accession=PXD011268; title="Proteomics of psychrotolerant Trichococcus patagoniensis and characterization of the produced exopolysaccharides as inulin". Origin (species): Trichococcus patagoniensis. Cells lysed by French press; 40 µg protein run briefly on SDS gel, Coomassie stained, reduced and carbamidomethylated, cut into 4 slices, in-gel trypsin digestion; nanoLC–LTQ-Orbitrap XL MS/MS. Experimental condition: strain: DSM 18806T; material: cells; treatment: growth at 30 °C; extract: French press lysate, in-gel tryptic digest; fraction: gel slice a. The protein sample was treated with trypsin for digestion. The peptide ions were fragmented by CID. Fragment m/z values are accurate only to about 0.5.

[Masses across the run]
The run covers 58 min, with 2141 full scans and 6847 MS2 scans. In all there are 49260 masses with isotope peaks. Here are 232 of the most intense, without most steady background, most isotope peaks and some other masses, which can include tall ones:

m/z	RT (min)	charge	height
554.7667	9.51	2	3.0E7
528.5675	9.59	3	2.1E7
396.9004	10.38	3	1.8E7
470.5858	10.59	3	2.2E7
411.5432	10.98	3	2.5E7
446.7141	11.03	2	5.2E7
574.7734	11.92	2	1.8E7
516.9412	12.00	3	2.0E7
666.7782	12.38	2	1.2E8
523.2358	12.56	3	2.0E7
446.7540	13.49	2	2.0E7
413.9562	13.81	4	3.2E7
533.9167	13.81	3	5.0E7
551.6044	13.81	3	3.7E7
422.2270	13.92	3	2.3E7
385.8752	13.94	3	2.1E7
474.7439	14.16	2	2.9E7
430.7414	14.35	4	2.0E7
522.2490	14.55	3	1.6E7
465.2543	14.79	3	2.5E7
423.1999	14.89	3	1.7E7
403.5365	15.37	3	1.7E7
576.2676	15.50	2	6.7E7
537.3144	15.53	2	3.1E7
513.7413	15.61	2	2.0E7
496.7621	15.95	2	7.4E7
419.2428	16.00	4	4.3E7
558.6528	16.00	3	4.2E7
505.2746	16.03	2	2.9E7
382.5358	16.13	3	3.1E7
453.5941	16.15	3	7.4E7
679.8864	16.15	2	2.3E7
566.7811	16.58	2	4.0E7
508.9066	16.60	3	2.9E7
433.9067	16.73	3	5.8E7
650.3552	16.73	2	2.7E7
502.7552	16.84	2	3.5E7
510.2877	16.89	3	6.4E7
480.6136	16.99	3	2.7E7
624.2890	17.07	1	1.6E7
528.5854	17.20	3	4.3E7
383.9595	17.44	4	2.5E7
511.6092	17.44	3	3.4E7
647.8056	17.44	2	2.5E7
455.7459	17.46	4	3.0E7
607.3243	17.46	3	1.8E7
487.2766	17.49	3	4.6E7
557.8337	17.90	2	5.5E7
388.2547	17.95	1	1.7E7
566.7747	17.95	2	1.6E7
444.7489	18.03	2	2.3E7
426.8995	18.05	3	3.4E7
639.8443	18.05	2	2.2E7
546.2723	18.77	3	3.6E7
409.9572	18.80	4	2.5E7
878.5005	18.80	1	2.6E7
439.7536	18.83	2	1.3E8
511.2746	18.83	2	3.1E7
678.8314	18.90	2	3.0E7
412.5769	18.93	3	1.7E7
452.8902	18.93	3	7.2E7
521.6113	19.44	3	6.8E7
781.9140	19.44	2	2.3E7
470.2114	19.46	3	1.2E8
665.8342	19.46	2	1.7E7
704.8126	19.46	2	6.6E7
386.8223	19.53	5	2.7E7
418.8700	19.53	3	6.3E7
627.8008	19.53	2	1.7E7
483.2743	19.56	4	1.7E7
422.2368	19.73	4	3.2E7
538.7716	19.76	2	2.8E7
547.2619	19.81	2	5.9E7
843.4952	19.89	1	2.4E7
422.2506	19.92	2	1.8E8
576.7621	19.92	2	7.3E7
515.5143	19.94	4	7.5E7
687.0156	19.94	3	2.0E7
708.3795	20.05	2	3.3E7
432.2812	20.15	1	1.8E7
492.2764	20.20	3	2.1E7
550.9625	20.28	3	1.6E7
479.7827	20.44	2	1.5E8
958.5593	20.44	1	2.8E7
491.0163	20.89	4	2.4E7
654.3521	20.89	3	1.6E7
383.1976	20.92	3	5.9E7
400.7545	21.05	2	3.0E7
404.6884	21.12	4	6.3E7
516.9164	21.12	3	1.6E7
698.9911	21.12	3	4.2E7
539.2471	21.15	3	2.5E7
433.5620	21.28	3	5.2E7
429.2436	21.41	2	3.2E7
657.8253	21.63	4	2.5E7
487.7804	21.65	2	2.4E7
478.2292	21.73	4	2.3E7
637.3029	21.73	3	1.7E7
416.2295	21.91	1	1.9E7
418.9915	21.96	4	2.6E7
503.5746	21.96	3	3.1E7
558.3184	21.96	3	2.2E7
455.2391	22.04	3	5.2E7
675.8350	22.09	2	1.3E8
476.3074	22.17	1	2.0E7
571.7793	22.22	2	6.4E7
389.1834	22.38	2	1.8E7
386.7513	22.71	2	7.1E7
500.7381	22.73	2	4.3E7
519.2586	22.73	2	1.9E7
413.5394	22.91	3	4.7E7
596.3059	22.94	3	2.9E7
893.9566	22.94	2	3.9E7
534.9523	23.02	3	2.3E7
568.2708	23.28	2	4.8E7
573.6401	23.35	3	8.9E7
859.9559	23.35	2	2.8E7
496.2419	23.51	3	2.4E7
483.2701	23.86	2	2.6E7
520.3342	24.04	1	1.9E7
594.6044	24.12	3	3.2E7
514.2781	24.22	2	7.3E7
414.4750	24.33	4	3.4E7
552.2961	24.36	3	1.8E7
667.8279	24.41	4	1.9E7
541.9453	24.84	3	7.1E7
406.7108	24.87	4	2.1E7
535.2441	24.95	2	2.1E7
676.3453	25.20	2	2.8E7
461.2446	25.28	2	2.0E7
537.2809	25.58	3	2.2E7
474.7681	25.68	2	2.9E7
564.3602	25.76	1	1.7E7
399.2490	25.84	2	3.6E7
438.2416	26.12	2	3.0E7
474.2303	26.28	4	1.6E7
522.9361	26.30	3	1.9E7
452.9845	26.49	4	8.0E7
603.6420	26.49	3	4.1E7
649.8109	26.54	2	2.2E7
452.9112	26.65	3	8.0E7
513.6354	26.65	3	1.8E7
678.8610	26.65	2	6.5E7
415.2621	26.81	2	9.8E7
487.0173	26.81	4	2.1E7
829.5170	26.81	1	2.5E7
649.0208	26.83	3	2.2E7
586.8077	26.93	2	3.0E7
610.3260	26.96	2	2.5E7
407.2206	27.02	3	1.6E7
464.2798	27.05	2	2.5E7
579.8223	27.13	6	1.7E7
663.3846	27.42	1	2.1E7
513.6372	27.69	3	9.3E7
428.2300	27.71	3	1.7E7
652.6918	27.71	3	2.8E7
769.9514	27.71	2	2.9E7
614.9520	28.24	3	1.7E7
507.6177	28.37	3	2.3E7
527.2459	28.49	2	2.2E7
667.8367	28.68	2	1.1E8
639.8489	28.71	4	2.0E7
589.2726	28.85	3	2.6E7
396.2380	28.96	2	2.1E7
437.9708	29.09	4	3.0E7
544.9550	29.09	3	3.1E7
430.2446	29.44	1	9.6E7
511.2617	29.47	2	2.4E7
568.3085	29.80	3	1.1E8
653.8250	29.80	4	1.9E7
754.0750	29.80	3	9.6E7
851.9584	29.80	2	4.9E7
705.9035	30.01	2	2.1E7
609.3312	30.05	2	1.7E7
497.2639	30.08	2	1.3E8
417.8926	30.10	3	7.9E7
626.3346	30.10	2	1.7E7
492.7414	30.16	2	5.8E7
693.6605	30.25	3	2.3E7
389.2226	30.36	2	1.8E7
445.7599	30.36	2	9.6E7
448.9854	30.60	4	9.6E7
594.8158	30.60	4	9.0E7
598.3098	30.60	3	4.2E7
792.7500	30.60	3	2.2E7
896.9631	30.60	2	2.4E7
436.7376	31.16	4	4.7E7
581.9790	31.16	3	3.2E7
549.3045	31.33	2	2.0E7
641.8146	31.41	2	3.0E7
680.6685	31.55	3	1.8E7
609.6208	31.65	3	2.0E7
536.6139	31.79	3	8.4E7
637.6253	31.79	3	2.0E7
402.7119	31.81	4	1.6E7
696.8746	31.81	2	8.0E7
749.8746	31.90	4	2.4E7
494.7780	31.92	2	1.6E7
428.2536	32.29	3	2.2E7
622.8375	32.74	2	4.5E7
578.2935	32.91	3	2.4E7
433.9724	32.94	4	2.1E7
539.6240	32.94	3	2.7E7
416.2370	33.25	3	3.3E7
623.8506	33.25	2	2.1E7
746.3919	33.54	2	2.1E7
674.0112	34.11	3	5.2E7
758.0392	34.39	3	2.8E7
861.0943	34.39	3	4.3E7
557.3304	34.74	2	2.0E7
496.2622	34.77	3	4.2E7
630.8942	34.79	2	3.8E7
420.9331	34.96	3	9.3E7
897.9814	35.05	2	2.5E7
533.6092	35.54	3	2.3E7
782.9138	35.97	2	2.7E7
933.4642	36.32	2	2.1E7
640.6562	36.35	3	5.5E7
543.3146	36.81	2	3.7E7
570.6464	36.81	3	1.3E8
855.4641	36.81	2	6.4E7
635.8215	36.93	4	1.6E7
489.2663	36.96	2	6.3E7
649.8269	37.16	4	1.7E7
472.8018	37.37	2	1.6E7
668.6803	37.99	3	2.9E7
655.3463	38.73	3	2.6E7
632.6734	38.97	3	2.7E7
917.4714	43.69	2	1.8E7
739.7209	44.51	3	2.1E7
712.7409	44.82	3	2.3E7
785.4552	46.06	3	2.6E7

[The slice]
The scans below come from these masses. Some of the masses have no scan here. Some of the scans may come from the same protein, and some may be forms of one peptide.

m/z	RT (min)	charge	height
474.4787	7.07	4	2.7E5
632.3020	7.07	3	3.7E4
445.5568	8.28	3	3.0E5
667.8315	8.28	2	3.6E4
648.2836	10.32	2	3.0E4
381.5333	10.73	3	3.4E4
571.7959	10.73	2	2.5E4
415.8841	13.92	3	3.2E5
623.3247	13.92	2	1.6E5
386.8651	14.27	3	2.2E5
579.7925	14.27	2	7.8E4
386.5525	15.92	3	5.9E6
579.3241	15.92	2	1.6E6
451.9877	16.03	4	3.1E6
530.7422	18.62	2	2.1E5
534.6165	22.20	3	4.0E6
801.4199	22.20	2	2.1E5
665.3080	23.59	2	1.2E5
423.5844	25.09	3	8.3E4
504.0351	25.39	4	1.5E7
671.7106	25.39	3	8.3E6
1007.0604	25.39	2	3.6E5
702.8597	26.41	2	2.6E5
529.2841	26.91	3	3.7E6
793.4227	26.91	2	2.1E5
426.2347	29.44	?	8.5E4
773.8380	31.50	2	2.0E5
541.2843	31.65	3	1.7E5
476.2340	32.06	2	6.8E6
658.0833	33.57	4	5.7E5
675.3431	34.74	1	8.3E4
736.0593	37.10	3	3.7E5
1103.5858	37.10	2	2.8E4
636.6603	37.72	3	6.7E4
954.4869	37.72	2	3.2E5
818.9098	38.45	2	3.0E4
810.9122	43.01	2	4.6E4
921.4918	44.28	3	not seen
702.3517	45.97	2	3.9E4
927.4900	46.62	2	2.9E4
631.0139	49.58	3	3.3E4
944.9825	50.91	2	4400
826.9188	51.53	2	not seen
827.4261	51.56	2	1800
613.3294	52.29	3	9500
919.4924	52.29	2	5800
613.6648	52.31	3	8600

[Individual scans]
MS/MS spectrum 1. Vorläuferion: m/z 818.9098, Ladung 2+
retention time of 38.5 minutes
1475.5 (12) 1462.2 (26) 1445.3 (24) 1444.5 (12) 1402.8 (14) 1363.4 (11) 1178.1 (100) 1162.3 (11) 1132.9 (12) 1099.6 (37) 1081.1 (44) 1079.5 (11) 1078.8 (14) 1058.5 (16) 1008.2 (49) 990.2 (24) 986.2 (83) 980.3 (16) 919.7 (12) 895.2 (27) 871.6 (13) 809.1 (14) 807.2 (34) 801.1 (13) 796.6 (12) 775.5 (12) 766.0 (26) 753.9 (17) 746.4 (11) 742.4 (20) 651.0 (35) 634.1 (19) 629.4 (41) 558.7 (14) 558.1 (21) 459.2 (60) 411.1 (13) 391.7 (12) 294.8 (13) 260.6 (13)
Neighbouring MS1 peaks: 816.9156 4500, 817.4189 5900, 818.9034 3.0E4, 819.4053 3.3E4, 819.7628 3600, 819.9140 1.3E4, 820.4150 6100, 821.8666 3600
Interpreted peaks: y4 at 459.2, y5 at 558.1, y6 at 629.4, y7 at 742.4, y9 at 986.2, y10 at 1099.6, b2 at 294.8, b5 at 651.0, b6 at 766.0, b7 at 895.2, b8 at 1008.2, b9 at 1079.5, b10 at 1178.1, b12 at 1363.4, b5-NH3 at 634.1, b8-H2O at 990.2, b13-H2O at 1444.5, a8 at 980.3
Potential peptides: {"M[+15.9949]FDQIDELAVNAVR": 0.99}
Protein: Transketolase (C8U37_12017, A0A2T5ID67)

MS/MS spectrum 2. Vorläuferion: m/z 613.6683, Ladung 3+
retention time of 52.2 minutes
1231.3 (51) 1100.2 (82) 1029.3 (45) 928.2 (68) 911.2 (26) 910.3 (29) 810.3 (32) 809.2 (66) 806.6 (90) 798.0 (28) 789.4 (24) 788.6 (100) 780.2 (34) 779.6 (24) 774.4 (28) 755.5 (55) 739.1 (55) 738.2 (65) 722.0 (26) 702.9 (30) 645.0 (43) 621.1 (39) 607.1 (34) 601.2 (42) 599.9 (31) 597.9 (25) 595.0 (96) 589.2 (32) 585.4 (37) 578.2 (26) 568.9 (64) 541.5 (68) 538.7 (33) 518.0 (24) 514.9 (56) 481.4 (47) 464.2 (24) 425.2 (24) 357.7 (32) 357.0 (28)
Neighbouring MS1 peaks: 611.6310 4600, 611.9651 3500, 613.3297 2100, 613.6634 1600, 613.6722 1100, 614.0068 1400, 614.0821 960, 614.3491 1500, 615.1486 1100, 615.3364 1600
Interpreted peaks: y3 at 357.0, y5 at 607.1, y6 at 738.2, y7 at 809.2, y8 at 910.3, y10++ at 568.9, y13++ at 755.5, y14++ at 806.6, b4 at 425.2, b8 at 928.2, b9 at 1029.3, b9++ at 514.9, b10 at 1100.2, b11 at 1231.3, b10-H2O++ at 541.5, y7 13C at 810.3
Potential peptides: {"LITPFENITAMYSLPK via the M+1 peak": 0.99}
Protein: V/A-type H+-transporting ATPase subunit I (C8U37_101249, A0A2T5IRF8)

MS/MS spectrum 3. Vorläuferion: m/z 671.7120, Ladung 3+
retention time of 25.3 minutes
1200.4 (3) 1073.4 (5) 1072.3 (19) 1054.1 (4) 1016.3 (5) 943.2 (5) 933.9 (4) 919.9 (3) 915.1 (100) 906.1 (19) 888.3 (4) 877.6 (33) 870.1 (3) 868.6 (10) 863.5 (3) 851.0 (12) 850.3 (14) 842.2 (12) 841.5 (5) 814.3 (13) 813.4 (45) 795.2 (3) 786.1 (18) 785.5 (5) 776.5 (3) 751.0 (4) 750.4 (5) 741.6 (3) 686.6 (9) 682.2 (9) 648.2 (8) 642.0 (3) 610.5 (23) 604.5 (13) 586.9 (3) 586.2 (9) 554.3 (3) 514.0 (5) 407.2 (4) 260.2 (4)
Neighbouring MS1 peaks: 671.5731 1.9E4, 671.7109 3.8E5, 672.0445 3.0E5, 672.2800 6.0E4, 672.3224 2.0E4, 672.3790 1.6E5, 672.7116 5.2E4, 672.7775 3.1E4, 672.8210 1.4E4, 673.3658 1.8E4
Interpreted peaks: y2 at 260.2, y7 at 813.4, y7++ at 407.2, y10++ at 586.2, y12++ at 686.6, y13++ at 750.4, y14++ at 786.1, y15++ at 850.3, y16++ at 915.1, y16+++ at 610.5, y17+++ at 648.2, b5 at 514.0, b8 at 842.2, b9 at 943.2, b10 at 1072.3, b11 at 1200.4, b16++ at 877.6, b17++ at 933.9, y7-H2O at 795.2, y16-H2O++ at 906.1, y16-H2O+++ or y16-NH3+++ at 604.5, b16-H2O++ or b16-NH3++ at 868.6, y7 13C at 814.3, b10 13C at 1073.4
Potential peptides: {"AIEEAKAETEKPTLIEIK": 0.99}
Protein: Transketolase (C8U37_12017, A0A2T5ID67)

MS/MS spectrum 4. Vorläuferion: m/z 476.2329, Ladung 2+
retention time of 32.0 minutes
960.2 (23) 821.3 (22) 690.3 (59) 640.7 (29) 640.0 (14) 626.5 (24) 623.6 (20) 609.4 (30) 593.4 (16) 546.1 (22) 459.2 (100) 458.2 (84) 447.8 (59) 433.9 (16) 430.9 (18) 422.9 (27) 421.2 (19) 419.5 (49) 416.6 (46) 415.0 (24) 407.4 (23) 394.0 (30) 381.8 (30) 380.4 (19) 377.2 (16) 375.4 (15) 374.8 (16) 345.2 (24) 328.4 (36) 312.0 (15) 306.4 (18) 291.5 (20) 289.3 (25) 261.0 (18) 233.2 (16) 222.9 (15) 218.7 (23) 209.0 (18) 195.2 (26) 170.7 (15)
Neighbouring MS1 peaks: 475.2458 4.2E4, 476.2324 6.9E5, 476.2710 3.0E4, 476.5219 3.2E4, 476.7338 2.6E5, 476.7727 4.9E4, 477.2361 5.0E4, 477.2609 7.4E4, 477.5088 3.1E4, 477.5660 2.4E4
Interpreted peaks: none made
Potential peptides: no reliable match

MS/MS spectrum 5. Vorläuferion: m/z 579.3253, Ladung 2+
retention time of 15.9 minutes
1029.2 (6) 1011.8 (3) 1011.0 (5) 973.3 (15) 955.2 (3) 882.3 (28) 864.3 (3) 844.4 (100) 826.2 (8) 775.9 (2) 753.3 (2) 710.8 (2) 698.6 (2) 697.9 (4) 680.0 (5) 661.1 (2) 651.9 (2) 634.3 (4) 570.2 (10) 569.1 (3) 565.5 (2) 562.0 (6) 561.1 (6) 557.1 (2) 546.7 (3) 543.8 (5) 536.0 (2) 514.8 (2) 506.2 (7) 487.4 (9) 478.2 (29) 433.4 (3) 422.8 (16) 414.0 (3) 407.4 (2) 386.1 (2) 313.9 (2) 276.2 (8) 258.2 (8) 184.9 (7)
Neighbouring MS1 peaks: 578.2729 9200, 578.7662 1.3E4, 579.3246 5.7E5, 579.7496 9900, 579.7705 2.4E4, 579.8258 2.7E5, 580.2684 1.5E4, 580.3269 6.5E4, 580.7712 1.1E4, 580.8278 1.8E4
Interpreted peaks: y2 at 276.2, y7 at 844.4, y7++ at 422.8, y8 at 973.3, y8++ at 487.4, y9++ at 543.8, b2 at 184.9, b7 at 753.3, b8 at 882.3, y7-H2O at 826.2, y8-H2O++ at 478.2, b8-H2O at 864.3, prec-H2O++ at 570.2
Potential peptides: {"ALEPLKTEEK": 0.99}
Protein: V/A-type H+-transporting ATPase subunit I (C8U37_101249, A0A2T5IRF8)

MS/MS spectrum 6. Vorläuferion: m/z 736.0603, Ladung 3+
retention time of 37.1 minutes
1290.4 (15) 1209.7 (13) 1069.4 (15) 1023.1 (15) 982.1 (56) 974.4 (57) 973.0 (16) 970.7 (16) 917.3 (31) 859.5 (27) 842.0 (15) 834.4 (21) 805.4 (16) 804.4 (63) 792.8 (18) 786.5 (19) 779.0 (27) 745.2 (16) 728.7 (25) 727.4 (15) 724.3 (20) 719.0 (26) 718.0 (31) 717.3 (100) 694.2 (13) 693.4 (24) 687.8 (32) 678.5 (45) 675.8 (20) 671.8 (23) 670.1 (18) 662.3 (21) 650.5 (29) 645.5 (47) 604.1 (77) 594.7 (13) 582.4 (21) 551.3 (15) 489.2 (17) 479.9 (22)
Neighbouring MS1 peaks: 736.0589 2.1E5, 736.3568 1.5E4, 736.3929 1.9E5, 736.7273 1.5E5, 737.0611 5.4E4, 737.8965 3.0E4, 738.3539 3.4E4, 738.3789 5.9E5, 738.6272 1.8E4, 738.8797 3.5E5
Interpreted peaks: y5 at 489.2, y6 at 604.1, y7 at 717.3, y8 at 804.4, y9 at 917.3, b6 at 582.4, b12++ at 645.5, b14++ at 745.2, b16++ at 859.5, b15-H2O++ at 792.8, y8 13C at 805.4
Potential peptides: {"LGKLIGLYDSNDISLDGPTSK": 0.90}
Protein: Transketolase (C8U37_12017, A0A2T5ID67)

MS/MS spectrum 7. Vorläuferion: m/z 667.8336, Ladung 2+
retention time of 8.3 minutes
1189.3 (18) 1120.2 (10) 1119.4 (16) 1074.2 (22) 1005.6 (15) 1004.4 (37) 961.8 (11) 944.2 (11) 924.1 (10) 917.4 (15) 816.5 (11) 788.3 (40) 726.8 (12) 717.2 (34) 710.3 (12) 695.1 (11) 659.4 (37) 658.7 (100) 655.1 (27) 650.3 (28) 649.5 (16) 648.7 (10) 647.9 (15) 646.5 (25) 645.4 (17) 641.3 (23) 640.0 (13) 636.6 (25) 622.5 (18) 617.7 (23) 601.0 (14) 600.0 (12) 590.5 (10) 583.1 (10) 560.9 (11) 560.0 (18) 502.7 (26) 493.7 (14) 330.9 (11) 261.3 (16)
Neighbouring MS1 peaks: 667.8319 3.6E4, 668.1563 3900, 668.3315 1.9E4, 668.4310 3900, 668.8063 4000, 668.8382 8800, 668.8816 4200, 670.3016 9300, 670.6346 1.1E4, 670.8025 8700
Interpreted peaks: y6 at 717.2, y7 at 788.3, y8 at 917.4, y9 at 1004.4, y9++ at 502.7, y10 at 1119.4, y10++ at 560.0, b3 at 330.9, b10 at 1074.2, y9-H2O++ at 493.7, b6-H2O at 600.0, b6-NH3 at 601.0, b9-NH3 at 944.2, prec-H2O++ at 658.7, y10 13C at 1120.2
Potential peptides: {"TNDSEATNKLNK": 0.99}
Protein: DNA helicase RecQ (C8U37_1243, A0A2T5IB84)

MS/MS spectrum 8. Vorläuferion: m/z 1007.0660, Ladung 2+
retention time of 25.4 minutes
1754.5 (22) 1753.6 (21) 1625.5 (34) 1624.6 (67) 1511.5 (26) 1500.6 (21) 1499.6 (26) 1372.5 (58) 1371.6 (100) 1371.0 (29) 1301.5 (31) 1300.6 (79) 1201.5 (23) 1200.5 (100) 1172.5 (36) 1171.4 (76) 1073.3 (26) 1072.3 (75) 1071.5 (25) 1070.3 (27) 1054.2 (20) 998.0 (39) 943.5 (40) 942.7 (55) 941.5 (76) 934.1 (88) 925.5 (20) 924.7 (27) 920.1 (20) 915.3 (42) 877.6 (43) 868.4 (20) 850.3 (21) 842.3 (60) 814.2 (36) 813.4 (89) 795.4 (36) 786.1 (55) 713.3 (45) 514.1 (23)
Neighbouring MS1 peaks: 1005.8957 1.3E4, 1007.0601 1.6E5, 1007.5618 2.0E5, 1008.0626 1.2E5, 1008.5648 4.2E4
Same neutral mass as scan 3, in a different charge state and at about the same time. Shared peaks include that scan's b8, b9, b10, b11, b17++, y7, y14++ and y15++.
Interpreted peaks: y7 at 813.4, y8 at 941.5, y9 at 1070.3, y10 at 1171.4, y11 at 1300.6, y12 at 1371.6, y13 at 1499.6, y14++ at 786.1, y15++ at 850.3, b5 at 514.1, b7 at 713.3, b8 at 842.3, b9 at 943.5, b10 at 1072.3, b11 at 1200.5, b14 at 1511.5, b15 at 1624.6, b16 at 1753.6, b17++ at 934.1, b10-H2O at 1054.2, b16-H2O++ at 868.4, prec-H2O++ at 998.0, y7 13C at 814.2, y8 13C at 942.7, b10 13C at 1073.3, y10 13C at 1172.5, b11 13C at 1201.5, y11 13C at 1301.5, y12 13C at 1372.5, y13 13C at 1500.6, b15 13C at 1625.5, b16 13C at 1754.5
Potential peptides: {"AIEEAKAETEKPTLIEIK": 0.99}
Protein: Transketolase (C8U37_12017, A0A2T5ID67)

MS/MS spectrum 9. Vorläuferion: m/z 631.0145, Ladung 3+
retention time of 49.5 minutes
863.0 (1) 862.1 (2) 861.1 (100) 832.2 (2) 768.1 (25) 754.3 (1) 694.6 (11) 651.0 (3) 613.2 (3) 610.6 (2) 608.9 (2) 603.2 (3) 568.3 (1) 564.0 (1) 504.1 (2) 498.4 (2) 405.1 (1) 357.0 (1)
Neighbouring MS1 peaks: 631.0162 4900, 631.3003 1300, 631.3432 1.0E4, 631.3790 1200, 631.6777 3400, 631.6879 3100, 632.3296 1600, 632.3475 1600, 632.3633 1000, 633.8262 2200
Interpreted peaks: y12++ at 651.0, y13++ at 694.6, y14++ at 768.1, y16++ at 861.1
Potential peptides: {"AVGEFSSDNVLDKVLGLK": 0.90}
Protein: V/A-type H+-transporting ATPase subunit I (C8U37_101249, A0A2T5IRF8)

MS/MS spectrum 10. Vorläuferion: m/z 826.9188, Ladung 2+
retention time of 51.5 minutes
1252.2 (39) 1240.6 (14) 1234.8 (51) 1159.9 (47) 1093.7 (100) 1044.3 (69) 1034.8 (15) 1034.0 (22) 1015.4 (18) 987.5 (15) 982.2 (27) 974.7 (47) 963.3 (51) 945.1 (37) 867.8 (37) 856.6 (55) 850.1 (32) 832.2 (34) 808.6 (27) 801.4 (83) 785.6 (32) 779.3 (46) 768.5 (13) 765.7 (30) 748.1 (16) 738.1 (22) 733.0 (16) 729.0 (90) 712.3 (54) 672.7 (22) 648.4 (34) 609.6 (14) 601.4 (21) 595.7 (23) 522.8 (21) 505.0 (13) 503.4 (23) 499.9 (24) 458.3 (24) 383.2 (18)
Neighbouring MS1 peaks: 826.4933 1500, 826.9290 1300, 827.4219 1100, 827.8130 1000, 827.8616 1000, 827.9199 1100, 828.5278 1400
Interpreted peaks: y5 at 601.4, y6 at 672.7, y7 at 785.6, y8 at 856.6, y9 at 987.5, y10 at 1044.3, y10++ at 522.8, y11 at 1159.9, y13++ at 712.3, y14++ at 748.1, y3-H2O at 383.2, y7-NH3 at 768.5, b7-H2O at 648.4, b8-H2O at 779.3
Potential peptides: {"GTATYDGMALAEAILR": 0.99}
Protein: DNA mismatch repair protein MutS (mutS, A0A2T5ILG9)

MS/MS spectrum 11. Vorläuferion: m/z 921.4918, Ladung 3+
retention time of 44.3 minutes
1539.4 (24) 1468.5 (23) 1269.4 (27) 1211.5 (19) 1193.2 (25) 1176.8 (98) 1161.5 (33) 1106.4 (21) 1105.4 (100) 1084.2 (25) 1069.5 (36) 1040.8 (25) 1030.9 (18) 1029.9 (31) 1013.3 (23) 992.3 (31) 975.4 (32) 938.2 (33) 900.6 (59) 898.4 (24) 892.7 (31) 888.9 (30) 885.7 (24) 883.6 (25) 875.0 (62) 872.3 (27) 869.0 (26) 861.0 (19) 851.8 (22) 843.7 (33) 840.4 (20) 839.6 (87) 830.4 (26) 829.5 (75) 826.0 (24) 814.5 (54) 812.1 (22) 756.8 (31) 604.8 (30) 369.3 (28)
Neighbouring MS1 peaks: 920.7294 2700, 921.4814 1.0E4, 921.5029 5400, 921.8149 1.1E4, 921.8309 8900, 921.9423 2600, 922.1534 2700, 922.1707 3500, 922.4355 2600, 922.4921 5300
Interpreted peaks: y7 at 814.5, y8 at 885.7, y9 at 1013.3, y18++ at 898.4, y24++ at 1176.8, b22++ at 975.4, y22-H2O++ at 1084.2
Potential peptides: {"AAPAVPAAGFNPAAMAAQAAQAPVLQETK": 0.60}
Protein: CoA-disulfide reductase (C8U37_1024, A0A2T5IQ00), if the peptide is right

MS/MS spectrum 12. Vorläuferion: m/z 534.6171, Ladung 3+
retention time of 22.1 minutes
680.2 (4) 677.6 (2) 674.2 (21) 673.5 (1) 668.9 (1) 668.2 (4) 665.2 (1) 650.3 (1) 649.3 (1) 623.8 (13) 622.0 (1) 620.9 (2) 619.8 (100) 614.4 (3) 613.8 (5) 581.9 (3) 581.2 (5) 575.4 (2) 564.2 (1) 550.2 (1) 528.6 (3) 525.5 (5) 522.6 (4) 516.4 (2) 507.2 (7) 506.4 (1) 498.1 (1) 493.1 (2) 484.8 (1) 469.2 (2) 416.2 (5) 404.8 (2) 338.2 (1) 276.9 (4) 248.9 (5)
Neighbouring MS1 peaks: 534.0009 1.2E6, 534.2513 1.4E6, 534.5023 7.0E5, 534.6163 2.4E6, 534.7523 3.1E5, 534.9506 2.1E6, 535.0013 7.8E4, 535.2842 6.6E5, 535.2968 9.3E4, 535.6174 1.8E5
Interpreted peaks: y7++ at 404.8, y10++ at 575.4, y11++ at 623.8
Potential peptides: {"QNLPVLEGTKEM[+15.9949]AR": 0.90}
Protein: Transketolase (C8U37_12017, A0A2T5ID67)

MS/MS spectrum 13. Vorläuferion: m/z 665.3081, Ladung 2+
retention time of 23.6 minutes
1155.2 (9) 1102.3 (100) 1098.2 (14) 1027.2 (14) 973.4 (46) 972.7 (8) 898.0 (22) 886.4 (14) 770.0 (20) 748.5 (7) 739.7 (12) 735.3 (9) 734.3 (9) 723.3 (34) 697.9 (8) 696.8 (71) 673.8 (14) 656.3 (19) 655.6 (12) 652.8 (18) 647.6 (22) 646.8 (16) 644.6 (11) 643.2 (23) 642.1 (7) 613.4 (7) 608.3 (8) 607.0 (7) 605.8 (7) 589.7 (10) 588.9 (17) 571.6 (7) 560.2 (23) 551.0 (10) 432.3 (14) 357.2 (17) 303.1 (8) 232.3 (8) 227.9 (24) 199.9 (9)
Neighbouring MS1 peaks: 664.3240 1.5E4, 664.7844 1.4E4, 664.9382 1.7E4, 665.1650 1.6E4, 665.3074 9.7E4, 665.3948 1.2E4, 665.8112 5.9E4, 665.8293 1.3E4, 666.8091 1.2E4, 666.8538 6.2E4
Interpreted peaks: y2 at 232.3, y3 at 303.1, y4 at 432.3, y5 at 560.2, y6 at 723.3, y7 at 886.4, y8 at 973.4, y9 at 1102.3, y10++ at 608.3, b2 at 227.9, b3 at 357.2, b6 at 770.0, b8 at 1027.2, b9 at 1098.2, b10 at 1155.2, a2 at 199.9, prec-H2O++ at 656.3
Potential peptides: {"NIESYYQEAGR": 0.99}
Protein: DNA helicase RecQ (C8U37_1243, A0A2T5IB84)

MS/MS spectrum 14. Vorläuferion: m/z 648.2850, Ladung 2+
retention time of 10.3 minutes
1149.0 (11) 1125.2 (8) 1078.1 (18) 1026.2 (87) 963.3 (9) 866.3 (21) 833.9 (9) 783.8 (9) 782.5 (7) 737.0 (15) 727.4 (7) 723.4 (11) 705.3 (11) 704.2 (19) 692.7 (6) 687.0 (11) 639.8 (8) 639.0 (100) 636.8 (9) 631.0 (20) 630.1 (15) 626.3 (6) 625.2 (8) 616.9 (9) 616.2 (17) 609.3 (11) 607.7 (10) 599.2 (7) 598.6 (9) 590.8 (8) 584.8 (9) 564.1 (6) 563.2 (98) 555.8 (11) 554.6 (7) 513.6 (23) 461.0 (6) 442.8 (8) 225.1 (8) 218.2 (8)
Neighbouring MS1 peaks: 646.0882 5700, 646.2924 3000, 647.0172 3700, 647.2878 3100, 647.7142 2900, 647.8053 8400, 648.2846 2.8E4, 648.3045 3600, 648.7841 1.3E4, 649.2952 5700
Interpreted peaks: y2 at 218.2, y6 at 737.0, y7 at 866.3, y8 at 1026.2, y8++ at 513.6, y9 at 1125.2, y9++ at 563.2, y10++ at 598.6, b6 at 687.0, b7 at 833.9, b8 at 963.3, b9 at 1078.1, b10 at 1149.0, prec-H2O++ at 639.0
Potential peptides: {"VAVC[+57.0215]EQM[+15.9949]EDAK": 0.99}
Protein: DNA mismatch repair protein MutS (mutS, A0A2T5ILG9)

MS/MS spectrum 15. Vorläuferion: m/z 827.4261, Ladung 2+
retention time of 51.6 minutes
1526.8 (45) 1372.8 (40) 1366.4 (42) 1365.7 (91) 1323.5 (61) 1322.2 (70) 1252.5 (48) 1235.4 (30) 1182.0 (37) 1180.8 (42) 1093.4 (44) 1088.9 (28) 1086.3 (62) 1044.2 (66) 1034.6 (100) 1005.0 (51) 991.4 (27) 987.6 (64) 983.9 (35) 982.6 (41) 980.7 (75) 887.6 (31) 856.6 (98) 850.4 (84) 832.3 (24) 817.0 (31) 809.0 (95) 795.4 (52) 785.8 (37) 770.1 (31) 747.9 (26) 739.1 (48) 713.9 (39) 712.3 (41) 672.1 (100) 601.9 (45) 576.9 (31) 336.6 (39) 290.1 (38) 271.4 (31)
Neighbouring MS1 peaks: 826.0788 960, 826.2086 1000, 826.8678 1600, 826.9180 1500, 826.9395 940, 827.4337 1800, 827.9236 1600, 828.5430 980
Interpreted peaks: y6 at 672.1, y8 at 856.6, y9 at 987.6, y10 at 1044.2, y13++ at 712.3, y14++ at 747.9, b13 at 1252.5, b14 at 1365.7
Potential peptides: {"GTATYDGMALAEAILR via the M+1 peak": 0.99}
Protein: DNA mismatch repair protein MutS (mutS, A0A2T5ILG9)

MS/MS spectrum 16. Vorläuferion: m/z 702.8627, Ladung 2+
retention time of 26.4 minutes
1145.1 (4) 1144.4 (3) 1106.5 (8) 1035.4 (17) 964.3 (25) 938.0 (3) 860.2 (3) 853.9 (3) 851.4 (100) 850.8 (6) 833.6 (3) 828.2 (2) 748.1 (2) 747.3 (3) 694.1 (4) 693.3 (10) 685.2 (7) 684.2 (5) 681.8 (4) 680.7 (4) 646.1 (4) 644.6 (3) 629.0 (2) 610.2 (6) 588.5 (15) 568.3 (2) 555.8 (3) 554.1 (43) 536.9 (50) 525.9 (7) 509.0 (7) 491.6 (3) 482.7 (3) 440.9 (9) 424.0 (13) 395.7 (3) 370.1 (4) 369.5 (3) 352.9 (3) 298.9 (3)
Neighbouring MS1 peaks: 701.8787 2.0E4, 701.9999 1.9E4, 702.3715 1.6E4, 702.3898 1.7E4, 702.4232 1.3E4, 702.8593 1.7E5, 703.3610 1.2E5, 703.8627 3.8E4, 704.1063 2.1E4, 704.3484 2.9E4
Interpreted peaks: y4 at 568.3, y7 at 851.4, y8 at 964.3, y8++ at 482.7, y9 at 1035.4, y10 at 1106.5, y11++ at 610.2, b3 at 298.9, b4 at 370.1, b5 at 440.9, b5-NH3 at 424.0, b6 or y10++ at 554.1
Potential peptides: {"ANLAALPEGTYER": 0.99}
Protein: DNA mismatch repair protein MutS (mutS, A0A2T5ILG9)

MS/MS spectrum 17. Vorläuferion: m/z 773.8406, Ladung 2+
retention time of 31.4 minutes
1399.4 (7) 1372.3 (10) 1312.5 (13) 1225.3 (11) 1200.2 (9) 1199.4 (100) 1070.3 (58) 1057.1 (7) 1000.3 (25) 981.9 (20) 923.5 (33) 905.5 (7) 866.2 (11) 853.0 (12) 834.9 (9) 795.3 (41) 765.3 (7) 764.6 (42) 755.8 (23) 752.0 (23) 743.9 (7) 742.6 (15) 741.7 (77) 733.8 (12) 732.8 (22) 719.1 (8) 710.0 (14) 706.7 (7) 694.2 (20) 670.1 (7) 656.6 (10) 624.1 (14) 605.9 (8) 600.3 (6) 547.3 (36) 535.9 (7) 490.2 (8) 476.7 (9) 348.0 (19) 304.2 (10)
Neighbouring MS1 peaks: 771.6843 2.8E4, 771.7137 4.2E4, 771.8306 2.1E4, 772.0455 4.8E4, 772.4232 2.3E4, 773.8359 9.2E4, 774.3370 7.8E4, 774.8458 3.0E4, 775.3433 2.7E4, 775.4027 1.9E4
Interpreted peaks: y2 at 304.2, y3 at 490.2, y4 at 547.3, y5 at 694.2, y6 at 795.3, y7 at 866.2, y8 at 923.5, y9 at 1070.3, y9++ at 535.9, y10 at 1199.4, y10++ at 600.3, y11 at 1312.5, y11++ at 656.6, y12 at 1399.4, b3 at 348.0, b5 at 624.1, b9 at 1000.3, b10 at 1057.1, b11-H2O at 1225.3, prec-H2O++ at 764.6, y10 13C at 1200.2
Potential peptides: {"M[+15.9949]SIEM[+15.9949]GATFGWER": 0.99}
Protein: Transketolase (C8U37_12017, A0A2T5ID67)

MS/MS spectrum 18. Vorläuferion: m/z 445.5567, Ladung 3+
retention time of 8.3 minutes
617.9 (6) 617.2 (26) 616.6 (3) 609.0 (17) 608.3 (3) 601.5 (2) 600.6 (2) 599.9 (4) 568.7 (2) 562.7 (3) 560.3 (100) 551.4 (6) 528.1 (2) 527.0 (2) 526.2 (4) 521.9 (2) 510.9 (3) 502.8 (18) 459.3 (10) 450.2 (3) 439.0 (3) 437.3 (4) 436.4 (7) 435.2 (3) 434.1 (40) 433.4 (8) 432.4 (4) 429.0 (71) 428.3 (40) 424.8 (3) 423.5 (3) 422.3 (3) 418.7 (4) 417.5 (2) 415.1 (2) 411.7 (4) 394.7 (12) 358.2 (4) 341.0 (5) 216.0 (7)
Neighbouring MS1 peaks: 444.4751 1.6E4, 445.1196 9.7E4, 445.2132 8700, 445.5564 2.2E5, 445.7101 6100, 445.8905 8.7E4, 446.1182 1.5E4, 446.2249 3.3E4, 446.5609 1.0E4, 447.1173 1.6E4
Interpreted peaks: y7++ at 394.7, y8++ at 459.3, y9++ at 502.8, y10++ at 560.3, y11++ at 617.2, b2 at 216.0
Potential peptides: {"TNDSEATNKLNK": 0.99}
Protein: DNA helicase RecQ (C8U37_1243, A0A2T5IB84)

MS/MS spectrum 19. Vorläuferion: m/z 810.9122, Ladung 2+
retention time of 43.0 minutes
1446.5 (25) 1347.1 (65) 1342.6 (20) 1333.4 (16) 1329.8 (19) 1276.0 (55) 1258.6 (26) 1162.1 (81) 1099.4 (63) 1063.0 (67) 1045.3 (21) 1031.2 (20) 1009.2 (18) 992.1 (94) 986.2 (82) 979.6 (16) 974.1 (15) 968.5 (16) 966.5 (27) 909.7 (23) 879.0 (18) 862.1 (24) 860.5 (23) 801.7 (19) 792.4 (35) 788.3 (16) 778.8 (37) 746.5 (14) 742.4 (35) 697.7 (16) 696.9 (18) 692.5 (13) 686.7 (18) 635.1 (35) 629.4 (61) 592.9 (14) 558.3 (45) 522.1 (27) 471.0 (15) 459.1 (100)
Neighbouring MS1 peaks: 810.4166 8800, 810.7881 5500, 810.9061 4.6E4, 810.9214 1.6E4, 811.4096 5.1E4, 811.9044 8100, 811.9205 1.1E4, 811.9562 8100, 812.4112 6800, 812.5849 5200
Against scan 1, the neutral mass is about 16.00 Da lighter. Recurring here: scan 1's y4, y5, y6, y7, y9 and y10. Moved by the same mass: scan 1's b5 to 635.1, b7 to 879.0, b8 to 992.1.
Interpreted peaks: y4 at 459.1, y5 at 558.3, y6 at 629.4, y7 at 742.4, y9 at 986.2, y10 at 1099.4, y12 at 1342.6, b4 at 522.1, b5 at 635.1, b7 at 879.0, b8 at 992.1, b13 at 1446.5, b7-NH3 at 862.1, b8-H2O at 974.1, b9-H2O at 1045.3, prec-H2O++ at 801.7
Potential peptides: {"MFDQIDELAVNAVR": 0.99}
Protein: Transketolase (C8U37_12017, A0A2T5ID67)

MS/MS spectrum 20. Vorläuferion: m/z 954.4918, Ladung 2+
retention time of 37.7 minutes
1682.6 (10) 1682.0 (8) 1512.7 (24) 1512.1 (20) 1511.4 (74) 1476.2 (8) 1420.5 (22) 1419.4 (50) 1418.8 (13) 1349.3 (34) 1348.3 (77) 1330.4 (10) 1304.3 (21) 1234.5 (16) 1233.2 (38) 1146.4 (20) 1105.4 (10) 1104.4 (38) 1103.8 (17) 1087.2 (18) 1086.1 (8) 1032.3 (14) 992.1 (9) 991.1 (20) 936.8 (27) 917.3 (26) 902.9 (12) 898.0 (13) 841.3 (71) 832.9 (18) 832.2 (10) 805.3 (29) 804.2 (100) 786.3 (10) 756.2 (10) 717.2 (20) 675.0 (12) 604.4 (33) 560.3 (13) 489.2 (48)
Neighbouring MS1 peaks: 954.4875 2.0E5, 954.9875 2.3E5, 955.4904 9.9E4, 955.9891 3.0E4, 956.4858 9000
Relative to scan 6, the neutral mass is about 298.19 Da lighter. Recurring here: that scan's y5, y6, y7, y8 and y9.
Interpreted peaks: y5 at 489.2, y6 at 604.4, y7 at 717.2, y8 at 804.2, y9 at 917.3, y10 at 1032.3, y11 at 1146.4, y12 at 1233.2, y13 at 1348.3, y14 at 1511.4, y14++ at 756.2, y16++ at 841.3, y17++ at 898.0, b5 at 560.3, b9 at 991.1, b10 at 1104.4, b12 at 1304.3, b13 at 1419.4, y8-H2O at 786.3, y13-H2O at 1330.4, y16-H2O++ at 832.2, b10-NH3 at 1087.2, b6 or y13++ at 675.0, y8 13C at 805.3, b9 13C at 992.1, b10 13C at 1105.4, y13 13C at 1349.3, b13 13C at 1420.5
Potential peptides: {"LIGLYDSNDISLDGPTSK": 0.99}
Protein: Transketolase (C8U37_12017, A0A2T5ID67)

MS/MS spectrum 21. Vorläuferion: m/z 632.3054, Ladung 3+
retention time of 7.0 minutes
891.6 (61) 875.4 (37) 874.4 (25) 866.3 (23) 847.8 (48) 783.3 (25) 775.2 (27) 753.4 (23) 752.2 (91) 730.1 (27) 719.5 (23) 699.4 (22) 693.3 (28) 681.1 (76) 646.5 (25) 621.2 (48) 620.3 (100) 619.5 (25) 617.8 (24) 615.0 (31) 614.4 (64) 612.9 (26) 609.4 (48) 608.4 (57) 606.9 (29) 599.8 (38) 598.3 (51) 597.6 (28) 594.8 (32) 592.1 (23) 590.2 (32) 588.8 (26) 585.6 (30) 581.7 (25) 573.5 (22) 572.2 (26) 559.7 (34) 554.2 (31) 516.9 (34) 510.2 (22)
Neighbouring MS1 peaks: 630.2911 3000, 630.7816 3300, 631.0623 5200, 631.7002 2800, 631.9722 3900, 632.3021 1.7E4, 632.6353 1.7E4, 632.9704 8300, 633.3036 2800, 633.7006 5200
Interpreted peaks: y4 at 510.2, y7 at 752.2, y13++ at 719.5, y14++ at 783.3, y15++ at 847.8, y16++ at 891.6, y16+++ at 594.8, b10++ at 572.2, b13++ at 693.3, y7 13C at 753.4
Potential peptides: {"LSEQKEENGQAGNPEHK": 0.90}
Protein: DNA helicase RecQ (C8U37_1243, A0A2T5IB84)

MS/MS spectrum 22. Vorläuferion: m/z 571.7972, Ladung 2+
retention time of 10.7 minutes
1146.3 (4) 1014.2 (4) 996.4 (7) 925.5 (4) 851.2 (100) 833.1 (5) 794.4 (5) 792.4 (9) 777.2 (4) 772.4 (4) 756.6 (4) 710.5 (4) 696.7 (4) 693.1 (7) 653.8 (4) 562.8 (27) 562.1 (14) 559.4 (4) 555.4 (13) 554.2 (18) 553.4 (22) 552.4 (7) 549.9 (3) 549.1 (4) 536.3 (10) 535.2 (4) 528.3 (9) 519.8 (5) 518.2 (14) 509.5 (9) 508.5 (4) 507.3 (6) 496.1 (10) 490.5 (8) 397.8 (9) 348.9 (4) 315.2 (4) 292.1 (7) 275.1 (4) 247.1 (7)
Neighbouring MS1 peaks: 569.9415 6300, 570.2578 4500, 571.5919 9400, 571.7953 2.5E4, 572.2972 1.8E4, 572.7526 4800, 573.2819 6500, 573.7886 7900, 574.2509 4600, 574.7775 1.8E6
Interpreted peaks: y6 at 562.1, y8 at 794.4, y8++ at 397.8, y9 at 851.2, b2 at 292.1, b3 at 348.9, b9 at 925.5, b10 at 996.4, y8-NH3 at 777.2, b2-NH3 at 275.1, prec-H2O++ at 562.8
Potential peptides: {"YKGTMGTSVAK": 0.99}
Protein: CoA-disulfide reductase (C8U37_1024, A0A2T5IQ00)

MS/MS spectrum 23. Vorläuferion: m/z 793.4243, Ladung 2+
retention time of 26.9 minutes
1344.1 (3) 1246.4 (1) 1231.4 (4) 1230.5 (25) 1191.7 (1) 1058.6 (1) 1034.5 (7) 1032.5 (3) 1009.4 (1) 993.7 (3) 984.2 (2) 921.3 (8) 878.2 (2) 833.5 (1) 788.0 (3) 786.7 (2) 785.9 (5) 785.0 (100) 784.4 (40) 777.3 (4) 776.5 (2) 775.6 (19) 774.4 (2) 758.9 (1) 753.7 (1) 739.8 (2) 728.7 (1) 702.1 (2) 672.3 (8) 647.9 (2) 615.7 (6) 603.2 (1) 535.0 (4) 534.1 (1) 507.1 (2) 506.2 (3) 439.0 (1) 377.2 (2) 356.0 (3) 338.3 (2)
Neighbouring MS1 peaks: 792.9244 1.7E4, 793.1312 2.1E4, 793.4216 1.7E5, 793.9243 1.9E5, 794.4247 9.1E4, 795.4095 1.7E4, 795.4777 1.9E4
Interpreted peaks: y3 at 377.2, y4 at 506.2, y8 at 921.3, y9 at 1034.5, y11 at 1230.5, y11++ at 615.7, y12++ at 672.3, b3 at 356.0, b7-NH3 at 777.3, prec-H2O++ at 784.4, y11 13C at 1231.4
Potential peptides: {"QNLPVLEGTKEMAR": 0.90}
Protein: Transketolase (C8U37_12017, A0A2T5ID67)

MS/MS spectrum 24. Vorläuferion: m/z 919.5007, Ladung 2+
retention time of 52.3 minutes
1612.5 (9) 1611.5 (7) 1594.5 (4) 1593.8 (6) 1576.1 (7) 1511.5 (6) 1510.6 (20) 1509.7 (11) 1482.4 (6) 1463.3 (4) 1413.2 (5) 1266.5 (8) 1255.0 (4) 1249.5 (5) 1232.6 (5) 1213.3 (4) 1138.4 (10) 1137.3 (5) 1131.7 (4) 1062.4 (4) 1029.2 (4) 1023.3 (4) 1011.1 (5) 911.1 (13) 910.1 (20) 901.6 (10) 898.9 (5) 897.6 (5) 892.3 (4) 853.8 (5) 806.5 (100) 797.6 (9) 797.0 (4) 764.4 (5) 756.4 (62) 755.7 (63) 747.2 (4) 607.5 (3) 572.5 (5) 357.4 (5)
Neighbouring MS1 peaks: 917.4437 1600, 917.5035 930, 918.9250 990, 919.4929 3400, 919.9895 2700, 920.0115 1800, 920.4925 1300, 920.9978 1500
Interpreted peaks: y9 at 1023.3, y10 at 1137.3, y11 at 1266.5, y13 at 1510.6, y13++ at 755.7, y14 at 1611.5, y14++ at 806.5, b9 at 1029.2, y8-H2O at 892.3, y11-NH3 at 1249.5, y15-H2O++ at 853.8, b11-H2O at 1213.3, y13 13C at 1511.5
Potential peptides: {"LITPFENITAMYSLPK": 0.99}
Protein: V/A-type H+-transporting ATPase subunit I (C8U37_101249, A0A2T5IRF8)

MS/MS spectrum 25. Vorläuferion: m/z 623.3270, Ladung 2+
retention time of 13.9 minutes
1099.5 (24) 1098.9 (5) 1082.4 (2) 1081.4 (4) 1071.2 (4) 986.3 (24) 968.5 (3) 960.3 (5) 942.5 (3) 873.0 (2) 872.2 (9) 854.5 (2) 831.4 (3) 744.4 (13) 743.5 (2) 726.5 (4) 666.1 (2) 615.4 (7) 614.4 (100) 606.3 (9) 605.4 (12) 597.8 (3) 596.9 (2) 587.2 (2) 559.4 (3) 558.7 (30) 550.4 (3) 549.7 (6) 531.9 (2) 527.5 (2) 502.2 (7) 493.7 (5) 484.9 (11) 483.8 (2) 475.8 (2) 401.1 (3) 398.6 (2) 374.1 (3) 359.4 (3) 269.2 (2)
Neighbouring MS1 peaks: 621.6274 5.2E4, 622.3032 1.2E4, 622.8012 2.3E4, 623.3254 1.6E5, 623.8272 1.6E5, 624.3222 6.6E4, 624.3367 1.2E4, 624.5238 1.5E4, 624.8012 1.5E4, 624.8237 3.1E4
Interpreted peaks: y3 at 374.1, y6 at 744.4, y7 at 831.4, y8 at 960.3, y9++ at 558.7, b7 at 872.2, b8 at 986.3, b9 at 1099.5, y8-H2O at 942.5, b2-NH3 at 269.2, b7-H2O at 854.5, b8-H2O at 968.5, b9-H2O at 1081.4, a5 at 587.2, b8-H2O++ or b4-NH3 at 484.9, prec-H2O++ at 614.4, b7 13C at 873.0
Potential peptides: {"ERESIEQNIK": 0.99}
Protein: V/A-type H+-transporting ATPase subunit I (C8U37_101249, A0A2T5IRF8)

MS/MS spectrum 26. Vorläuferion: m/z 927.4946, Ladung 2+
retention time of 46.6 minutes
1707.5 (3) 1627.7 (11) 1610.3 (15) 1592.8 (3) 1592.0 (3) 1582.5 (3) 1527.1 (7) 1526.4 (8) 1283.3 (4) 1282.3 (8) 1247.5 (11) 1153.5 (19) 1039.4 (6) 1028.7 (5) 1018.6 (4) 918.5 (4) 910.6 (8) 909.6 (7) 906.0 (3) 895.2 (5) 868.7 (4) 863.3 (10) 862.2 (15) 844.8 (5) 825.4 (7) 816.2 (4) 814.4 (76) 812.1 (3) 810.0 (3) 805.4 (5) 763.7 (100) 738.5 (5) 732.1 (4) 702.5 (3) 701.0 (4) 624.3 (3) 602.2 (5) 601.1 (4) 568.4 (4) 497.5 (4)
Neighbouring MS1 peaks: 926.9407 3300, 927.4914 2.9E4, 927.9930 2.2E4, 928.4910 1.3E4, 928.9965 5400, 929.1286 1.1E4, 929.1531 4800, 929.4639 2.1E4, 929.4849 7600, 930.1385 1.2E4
Relative to scan 24, this peptide measures about 15.99 Da heavier. Shifted by that mass, divided by the ion's charge: that scan's y9 to 1039.4, y10 to 1153.5, y11 to 1282.3, y13++ to 763.7, y14 to 1627.7.
Interpreted peaks: y7 at 825.4, y9 at 1039.4, y10 at 1153.5, y11 at 1282.3, y13++ at 763.7, y14 at 1627.7, y14++ at 814.4, b6 at 701.0, b11 at 1247.5, y15-H2O++ or y15-NH3++ at 862.2, b14 or y14-NH3 at 1610.3, prec-H2O++ at 918.5, y11 13C at 1283.3
Potential peptides: {"LITPFENITAM[+15.9949]YSLPK": 0.99}
Protein: V/A-type H+-transporting ATPase subunit I (C8U37_101249, A0A2T5IRF8)

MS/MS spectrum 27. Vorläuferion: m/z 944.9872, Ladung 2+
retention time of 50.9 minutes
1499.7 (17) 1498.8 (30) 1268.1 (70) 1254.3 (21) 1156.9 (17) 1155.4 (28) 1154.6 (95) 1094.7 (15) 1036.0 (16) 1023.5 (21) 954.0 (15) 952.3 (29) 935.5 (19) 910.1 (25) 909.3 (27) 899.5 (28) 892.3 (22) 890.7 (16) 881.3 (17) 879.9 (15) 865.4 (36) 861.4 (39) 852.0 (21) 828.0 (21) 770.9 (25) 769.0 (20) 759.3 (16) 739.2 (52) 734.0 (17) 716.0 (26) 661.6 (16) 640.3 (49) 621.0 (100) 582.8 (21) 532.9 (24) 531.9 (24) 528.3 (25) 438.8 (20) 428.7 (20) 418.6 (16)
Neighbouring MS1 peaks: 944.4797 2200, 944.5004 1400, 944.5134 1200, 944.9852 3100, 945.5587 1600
Interpreted peaks: y6 at 640.3, y7 at 739.2, y9 at 909.3, y10 at 1023.5, y11 at 1154.6, y15++ at 770.9, y17++ at 879.9, b6 at 621.0, b8 at 865.4, b14 at 1498.8, prec-H2O++ at 935.5, y11 13C at 1155.4, b14 13C at 1499.7
Potential peptides: {"EFAMAAIMNGIVLHGGTR via the M+1 peak": 0.99}
Protein: Transketolase (C8U37_12017, A0A2T5ID67)

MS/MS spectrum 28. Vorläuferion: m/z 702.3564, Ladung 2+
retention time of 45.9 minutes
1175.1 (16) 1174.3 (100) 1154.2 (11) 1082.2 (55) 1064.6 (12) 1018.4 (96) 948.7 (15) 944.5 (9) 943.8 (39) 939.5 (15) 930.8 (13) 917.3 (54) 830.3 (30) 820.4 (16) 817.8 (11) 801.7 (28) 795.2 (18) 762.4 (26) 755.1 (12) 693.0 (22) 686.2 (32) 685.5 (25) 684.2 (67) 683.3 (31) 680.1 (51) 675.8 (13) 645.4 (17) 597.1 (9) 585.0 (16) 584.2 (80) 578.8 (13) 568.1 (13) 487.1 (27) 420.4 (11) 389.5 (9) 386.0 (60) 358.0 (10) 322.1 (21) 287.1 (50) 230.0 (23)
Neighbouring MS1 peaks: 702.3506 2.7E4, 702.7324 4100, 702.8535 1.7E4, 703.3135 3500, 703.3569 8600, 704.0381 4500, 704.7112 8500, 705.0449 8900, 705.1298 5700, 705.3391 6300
Interpreted peaks: y2 at 322.1, y4 at 584.2, y5 at 683.3, y6 at 830.3, y7 at 917.3, y8 at 1018.4, y10 at 1174.3, b2 at 230.0, b3 at 287.1, b4 at 386.0, b5 at 487.1, b8 at 820.4, b10 at 1082.2, y10-H2O++ at 578.8, a4 at 358.0, prec-H2O++ at 693.0
Potential peptides: {"TQGVTSFVFDFR": 0.99}
Protein: Carboxyl-terminal processing protease (C8U37_10811, A0A2T5IKU0)

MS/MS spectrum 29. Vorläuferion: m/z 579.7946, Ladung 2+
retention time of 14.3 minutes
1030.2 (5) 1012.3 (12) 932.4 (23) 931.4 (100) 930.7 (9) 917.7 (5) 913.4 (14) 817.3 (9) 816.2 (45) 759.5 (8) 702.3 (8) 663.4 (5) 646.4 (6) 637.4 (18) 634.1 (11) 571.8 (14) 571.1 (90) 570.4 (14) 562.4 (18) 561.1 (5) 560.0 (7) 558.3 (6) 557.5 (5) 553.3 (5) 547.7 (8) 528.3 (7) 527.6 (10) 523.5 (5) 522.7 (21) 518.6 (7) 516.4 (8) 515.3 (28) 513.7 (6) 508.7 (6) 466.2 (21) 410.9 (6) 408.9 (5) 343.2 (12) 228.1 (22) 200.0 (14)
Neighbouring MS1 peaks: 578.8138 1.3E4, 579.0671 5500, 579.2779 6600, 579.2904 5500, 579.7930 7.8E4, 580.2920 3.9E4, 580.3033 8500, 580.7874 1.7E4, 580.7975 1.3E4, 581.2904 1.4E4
Interpreted peaks: y5 at 702.3, y6 at 759.5, y7 at 816.2, y7++ at 408.9, y8 at 931.4, y8++ at 466.2, y9++ at 522.7, b2 at 228.1, b3 at 343.2, b9 at 1012.3, y8-H2O at 913.4, y9-H2O++ at 513.7, a2 at 200.0, prec-H2O++ at 571.1, y7 13C at 817.3, y8 13C at 932.4
Potential peptides: {"NLDGGYKTYK": 0.99}
Protein: CoA-disulfide reductase (C8U37_1024, A0A2T5IQ00)

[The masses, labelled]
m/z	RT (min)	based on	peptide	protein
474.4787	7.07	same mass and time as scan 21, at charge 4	LSEQKEENGQAGNPEHK	DNA helicase RecQ (A0A2T5IB84)
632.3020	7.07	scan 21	LSEQKEENGQAGNPEHK	DNA helicase RecQ (A0A2T5IB84)
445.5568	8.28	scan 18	TNDSEATNKLNK	DNA helicase RecQ (A0A2T5IB84)
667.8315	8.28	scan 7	TNDSEATNKLNK	DNA helicase RecQ (A0A2T5IB84)
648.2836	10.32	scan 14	VAVC[+57.0215]EQM[+15.9949]EDAK	mutS
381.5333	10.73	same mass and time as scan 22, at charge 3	YKGTMGTSVAK	CoA-disulfide reductase (A0A2T5IQ00)
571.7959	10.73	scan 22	YKGTMGTSVAK	CoA-disulfide reductase (A0A2T5IQ00)
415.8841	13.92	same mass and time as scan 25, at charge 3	ERESIEQNIK	V/A-type H+-transporting ATPase subunit I (A0A2T5IRF8)
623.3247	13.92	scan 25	ERESIEQNIK	V/A-type H+-transporting ATPase subunit I (A0A2T5IRF8)
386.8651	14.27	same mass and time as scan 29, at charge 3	NLDGGYKTYK	CoA-disulfide reductase (A0A2T5IQ00)
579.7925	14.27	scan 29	NLDGGYKTYK	CoA-disulfide reductase (A0A2T5IQ00)
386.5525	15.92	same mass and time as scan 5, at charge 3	ALEPLKTEEK	V/A-type H+-transporting ATPase subunit I (A0A2T5IRF8)
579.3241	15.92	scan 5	ALEPLKTEEK	V/A-type H+-transporting ATPase subunit I (A0A2T5IRF8)
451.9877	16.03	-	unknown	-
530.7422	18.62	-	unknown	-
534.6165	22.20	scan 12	QNLPVLEGTKEM[+15.9949]AR	Transketolase (A0A2T5ID67)
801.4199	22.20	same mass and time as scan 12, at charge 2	QNLPVLEGTKEM[+15.9949]AR	Transketolase (A0A2T5ID67)
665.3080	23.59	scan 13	NIESYYQEAGR	DNA helicase RecQ (A0A2T5IB84)
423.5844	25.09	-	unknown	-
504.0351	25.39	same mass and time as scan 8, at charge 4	AIEEAKAETEKPTLIEIK	Transketolase (A0A2T5ID67)
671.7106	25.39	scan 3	AIEEAKAETEKPTLIEIK	Transketolase (A0A2T5ID67)
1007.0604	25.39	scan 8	AIEEAKAETEKPTLIEIK	Transketolase (A0A2T5ID67)
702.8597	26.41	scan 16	ANLAALPEGTYER	mutS
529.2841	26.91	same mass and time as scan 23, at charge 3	QNLPVLEGTKEMAR	Transketolase (A0A2T5ID67)
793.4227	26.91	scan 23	QNLPVLEGTKEMAR	Transketolase (A0A2T5ID67)
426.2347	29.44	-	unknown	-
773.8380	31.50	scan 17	M[+15.9949]SIEM[+15.9949]GATFGWER	Transketolase (A0A2T5ID67)
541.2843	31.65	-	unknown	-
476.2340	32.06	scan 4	unknown	-
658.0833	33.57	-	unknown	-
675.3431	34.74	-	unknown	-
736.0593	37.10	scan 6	LGKLIGLYDSNDISLDGPTSK	Transketolase (A0A2T5ID67)
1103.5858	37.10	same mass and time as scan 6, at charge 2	LGKLIGLYDSNDISLDGPTSK	Transketolase (A0A2T5ID67)
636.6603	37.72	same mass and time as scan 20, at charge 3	LIGLYDSNDISLDGPTSK	Transketolase (A0A2T5ID67)
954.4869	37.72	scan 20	LIGLYDSNDISLDGPTSK	Transketolase (A0A2T5ID67)
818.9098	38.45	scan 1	M[+15.9949]FDQIDELAVNAVR	Transketolase (A0A2T5ID67)
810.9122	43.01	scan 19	MFDQIDELAVNAVR	Transketolase (A0A2T5ID67)
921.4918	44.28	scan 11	AAPAVPAAGFNPAAMAAQAAQAPVLQETK (uncertain)	CoA-disulfide reductase (A0A2T5IQ00), if the peptide is right
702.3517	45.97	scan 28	TQGVTSFVFDFR	Carboxyl-terminal processing protease (A0A2T5IKU0)
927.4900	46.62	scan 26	LITPFENITAM[+15.9949]YSLPK	V/A-type H+-transporting ATPase subunit I (A0A2T5IRF8)
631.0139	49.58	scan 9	AVGEFSSDNVLDKVLGLK	V/A-type H+-transporting ATPase subunit I (A0A2T5IRF8)
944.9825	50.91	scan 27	EFAMAAIMNGIVLHGGTR via the M+1 peak	Transketolase (A0A2T5ID67)
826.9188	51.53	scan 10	GTATYDGMALAEAILR	mutS
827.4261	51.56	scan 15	GTATYDGMALAEAILR via the M+1 peak	mutS
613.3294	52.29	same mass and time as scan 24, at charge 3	LITPFENITAMYSLPK	V/A-type H+-transporting ATPase subunit I (A0A2T5IRF8)
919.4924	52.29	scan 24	LITPFENITAMYSLPK	V/A-type H+-transporting ATPase subunit I (A0A2T5IRF8)
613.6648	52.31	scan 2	LITPFENITAMYSLPK via the M+1 peak	V/A-type H+-transporting ATPase subunit I (A0A2T5IRF8)

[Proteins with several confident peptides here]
- Scans 1, 3, 6, 8, 12, 17, 19, 20, 23 and 27: 7 peptides of Transketolase (C8U37_12017, A0A2T5ID67). These scans cover residues 1-14, 177-197, 229-246, 411-428, 521-534 and 611-623 of its 667 residues.
- Scans 2, 5, 9, 24, 25 and 26: 4 peptides of V/A-type H+-transporting ATPase subunit I (C8U37_101249, A0A2T5IRF8). These scans cover residues 50-59, 103-120, 343-358 and 635-644 of its 654 residues.
- Scans 7, 13, 18 and 21: 3 peptides of DNA helicase RecQ (C8U37_1243, A0A2T5IB84). These scans cover residues 309-319, 348-359 and 605-621 of its 732 residues.
- Scans 10, 14, 15 and 16: 3 peptides of DNA mismatch repair protein MutS (mutS, A0A2T5ILG9). These scans cover residues 87-97, 474-486 and 695-710 of its 863 residues.
- Scans 22 and 29: 2 peptides of CoA-disulfide reductase (C8U37_1024, A0A2T5IQ00). These scans cover residues 323-333 and 534-543 of its 833 residues. Scan 11 may belong here too.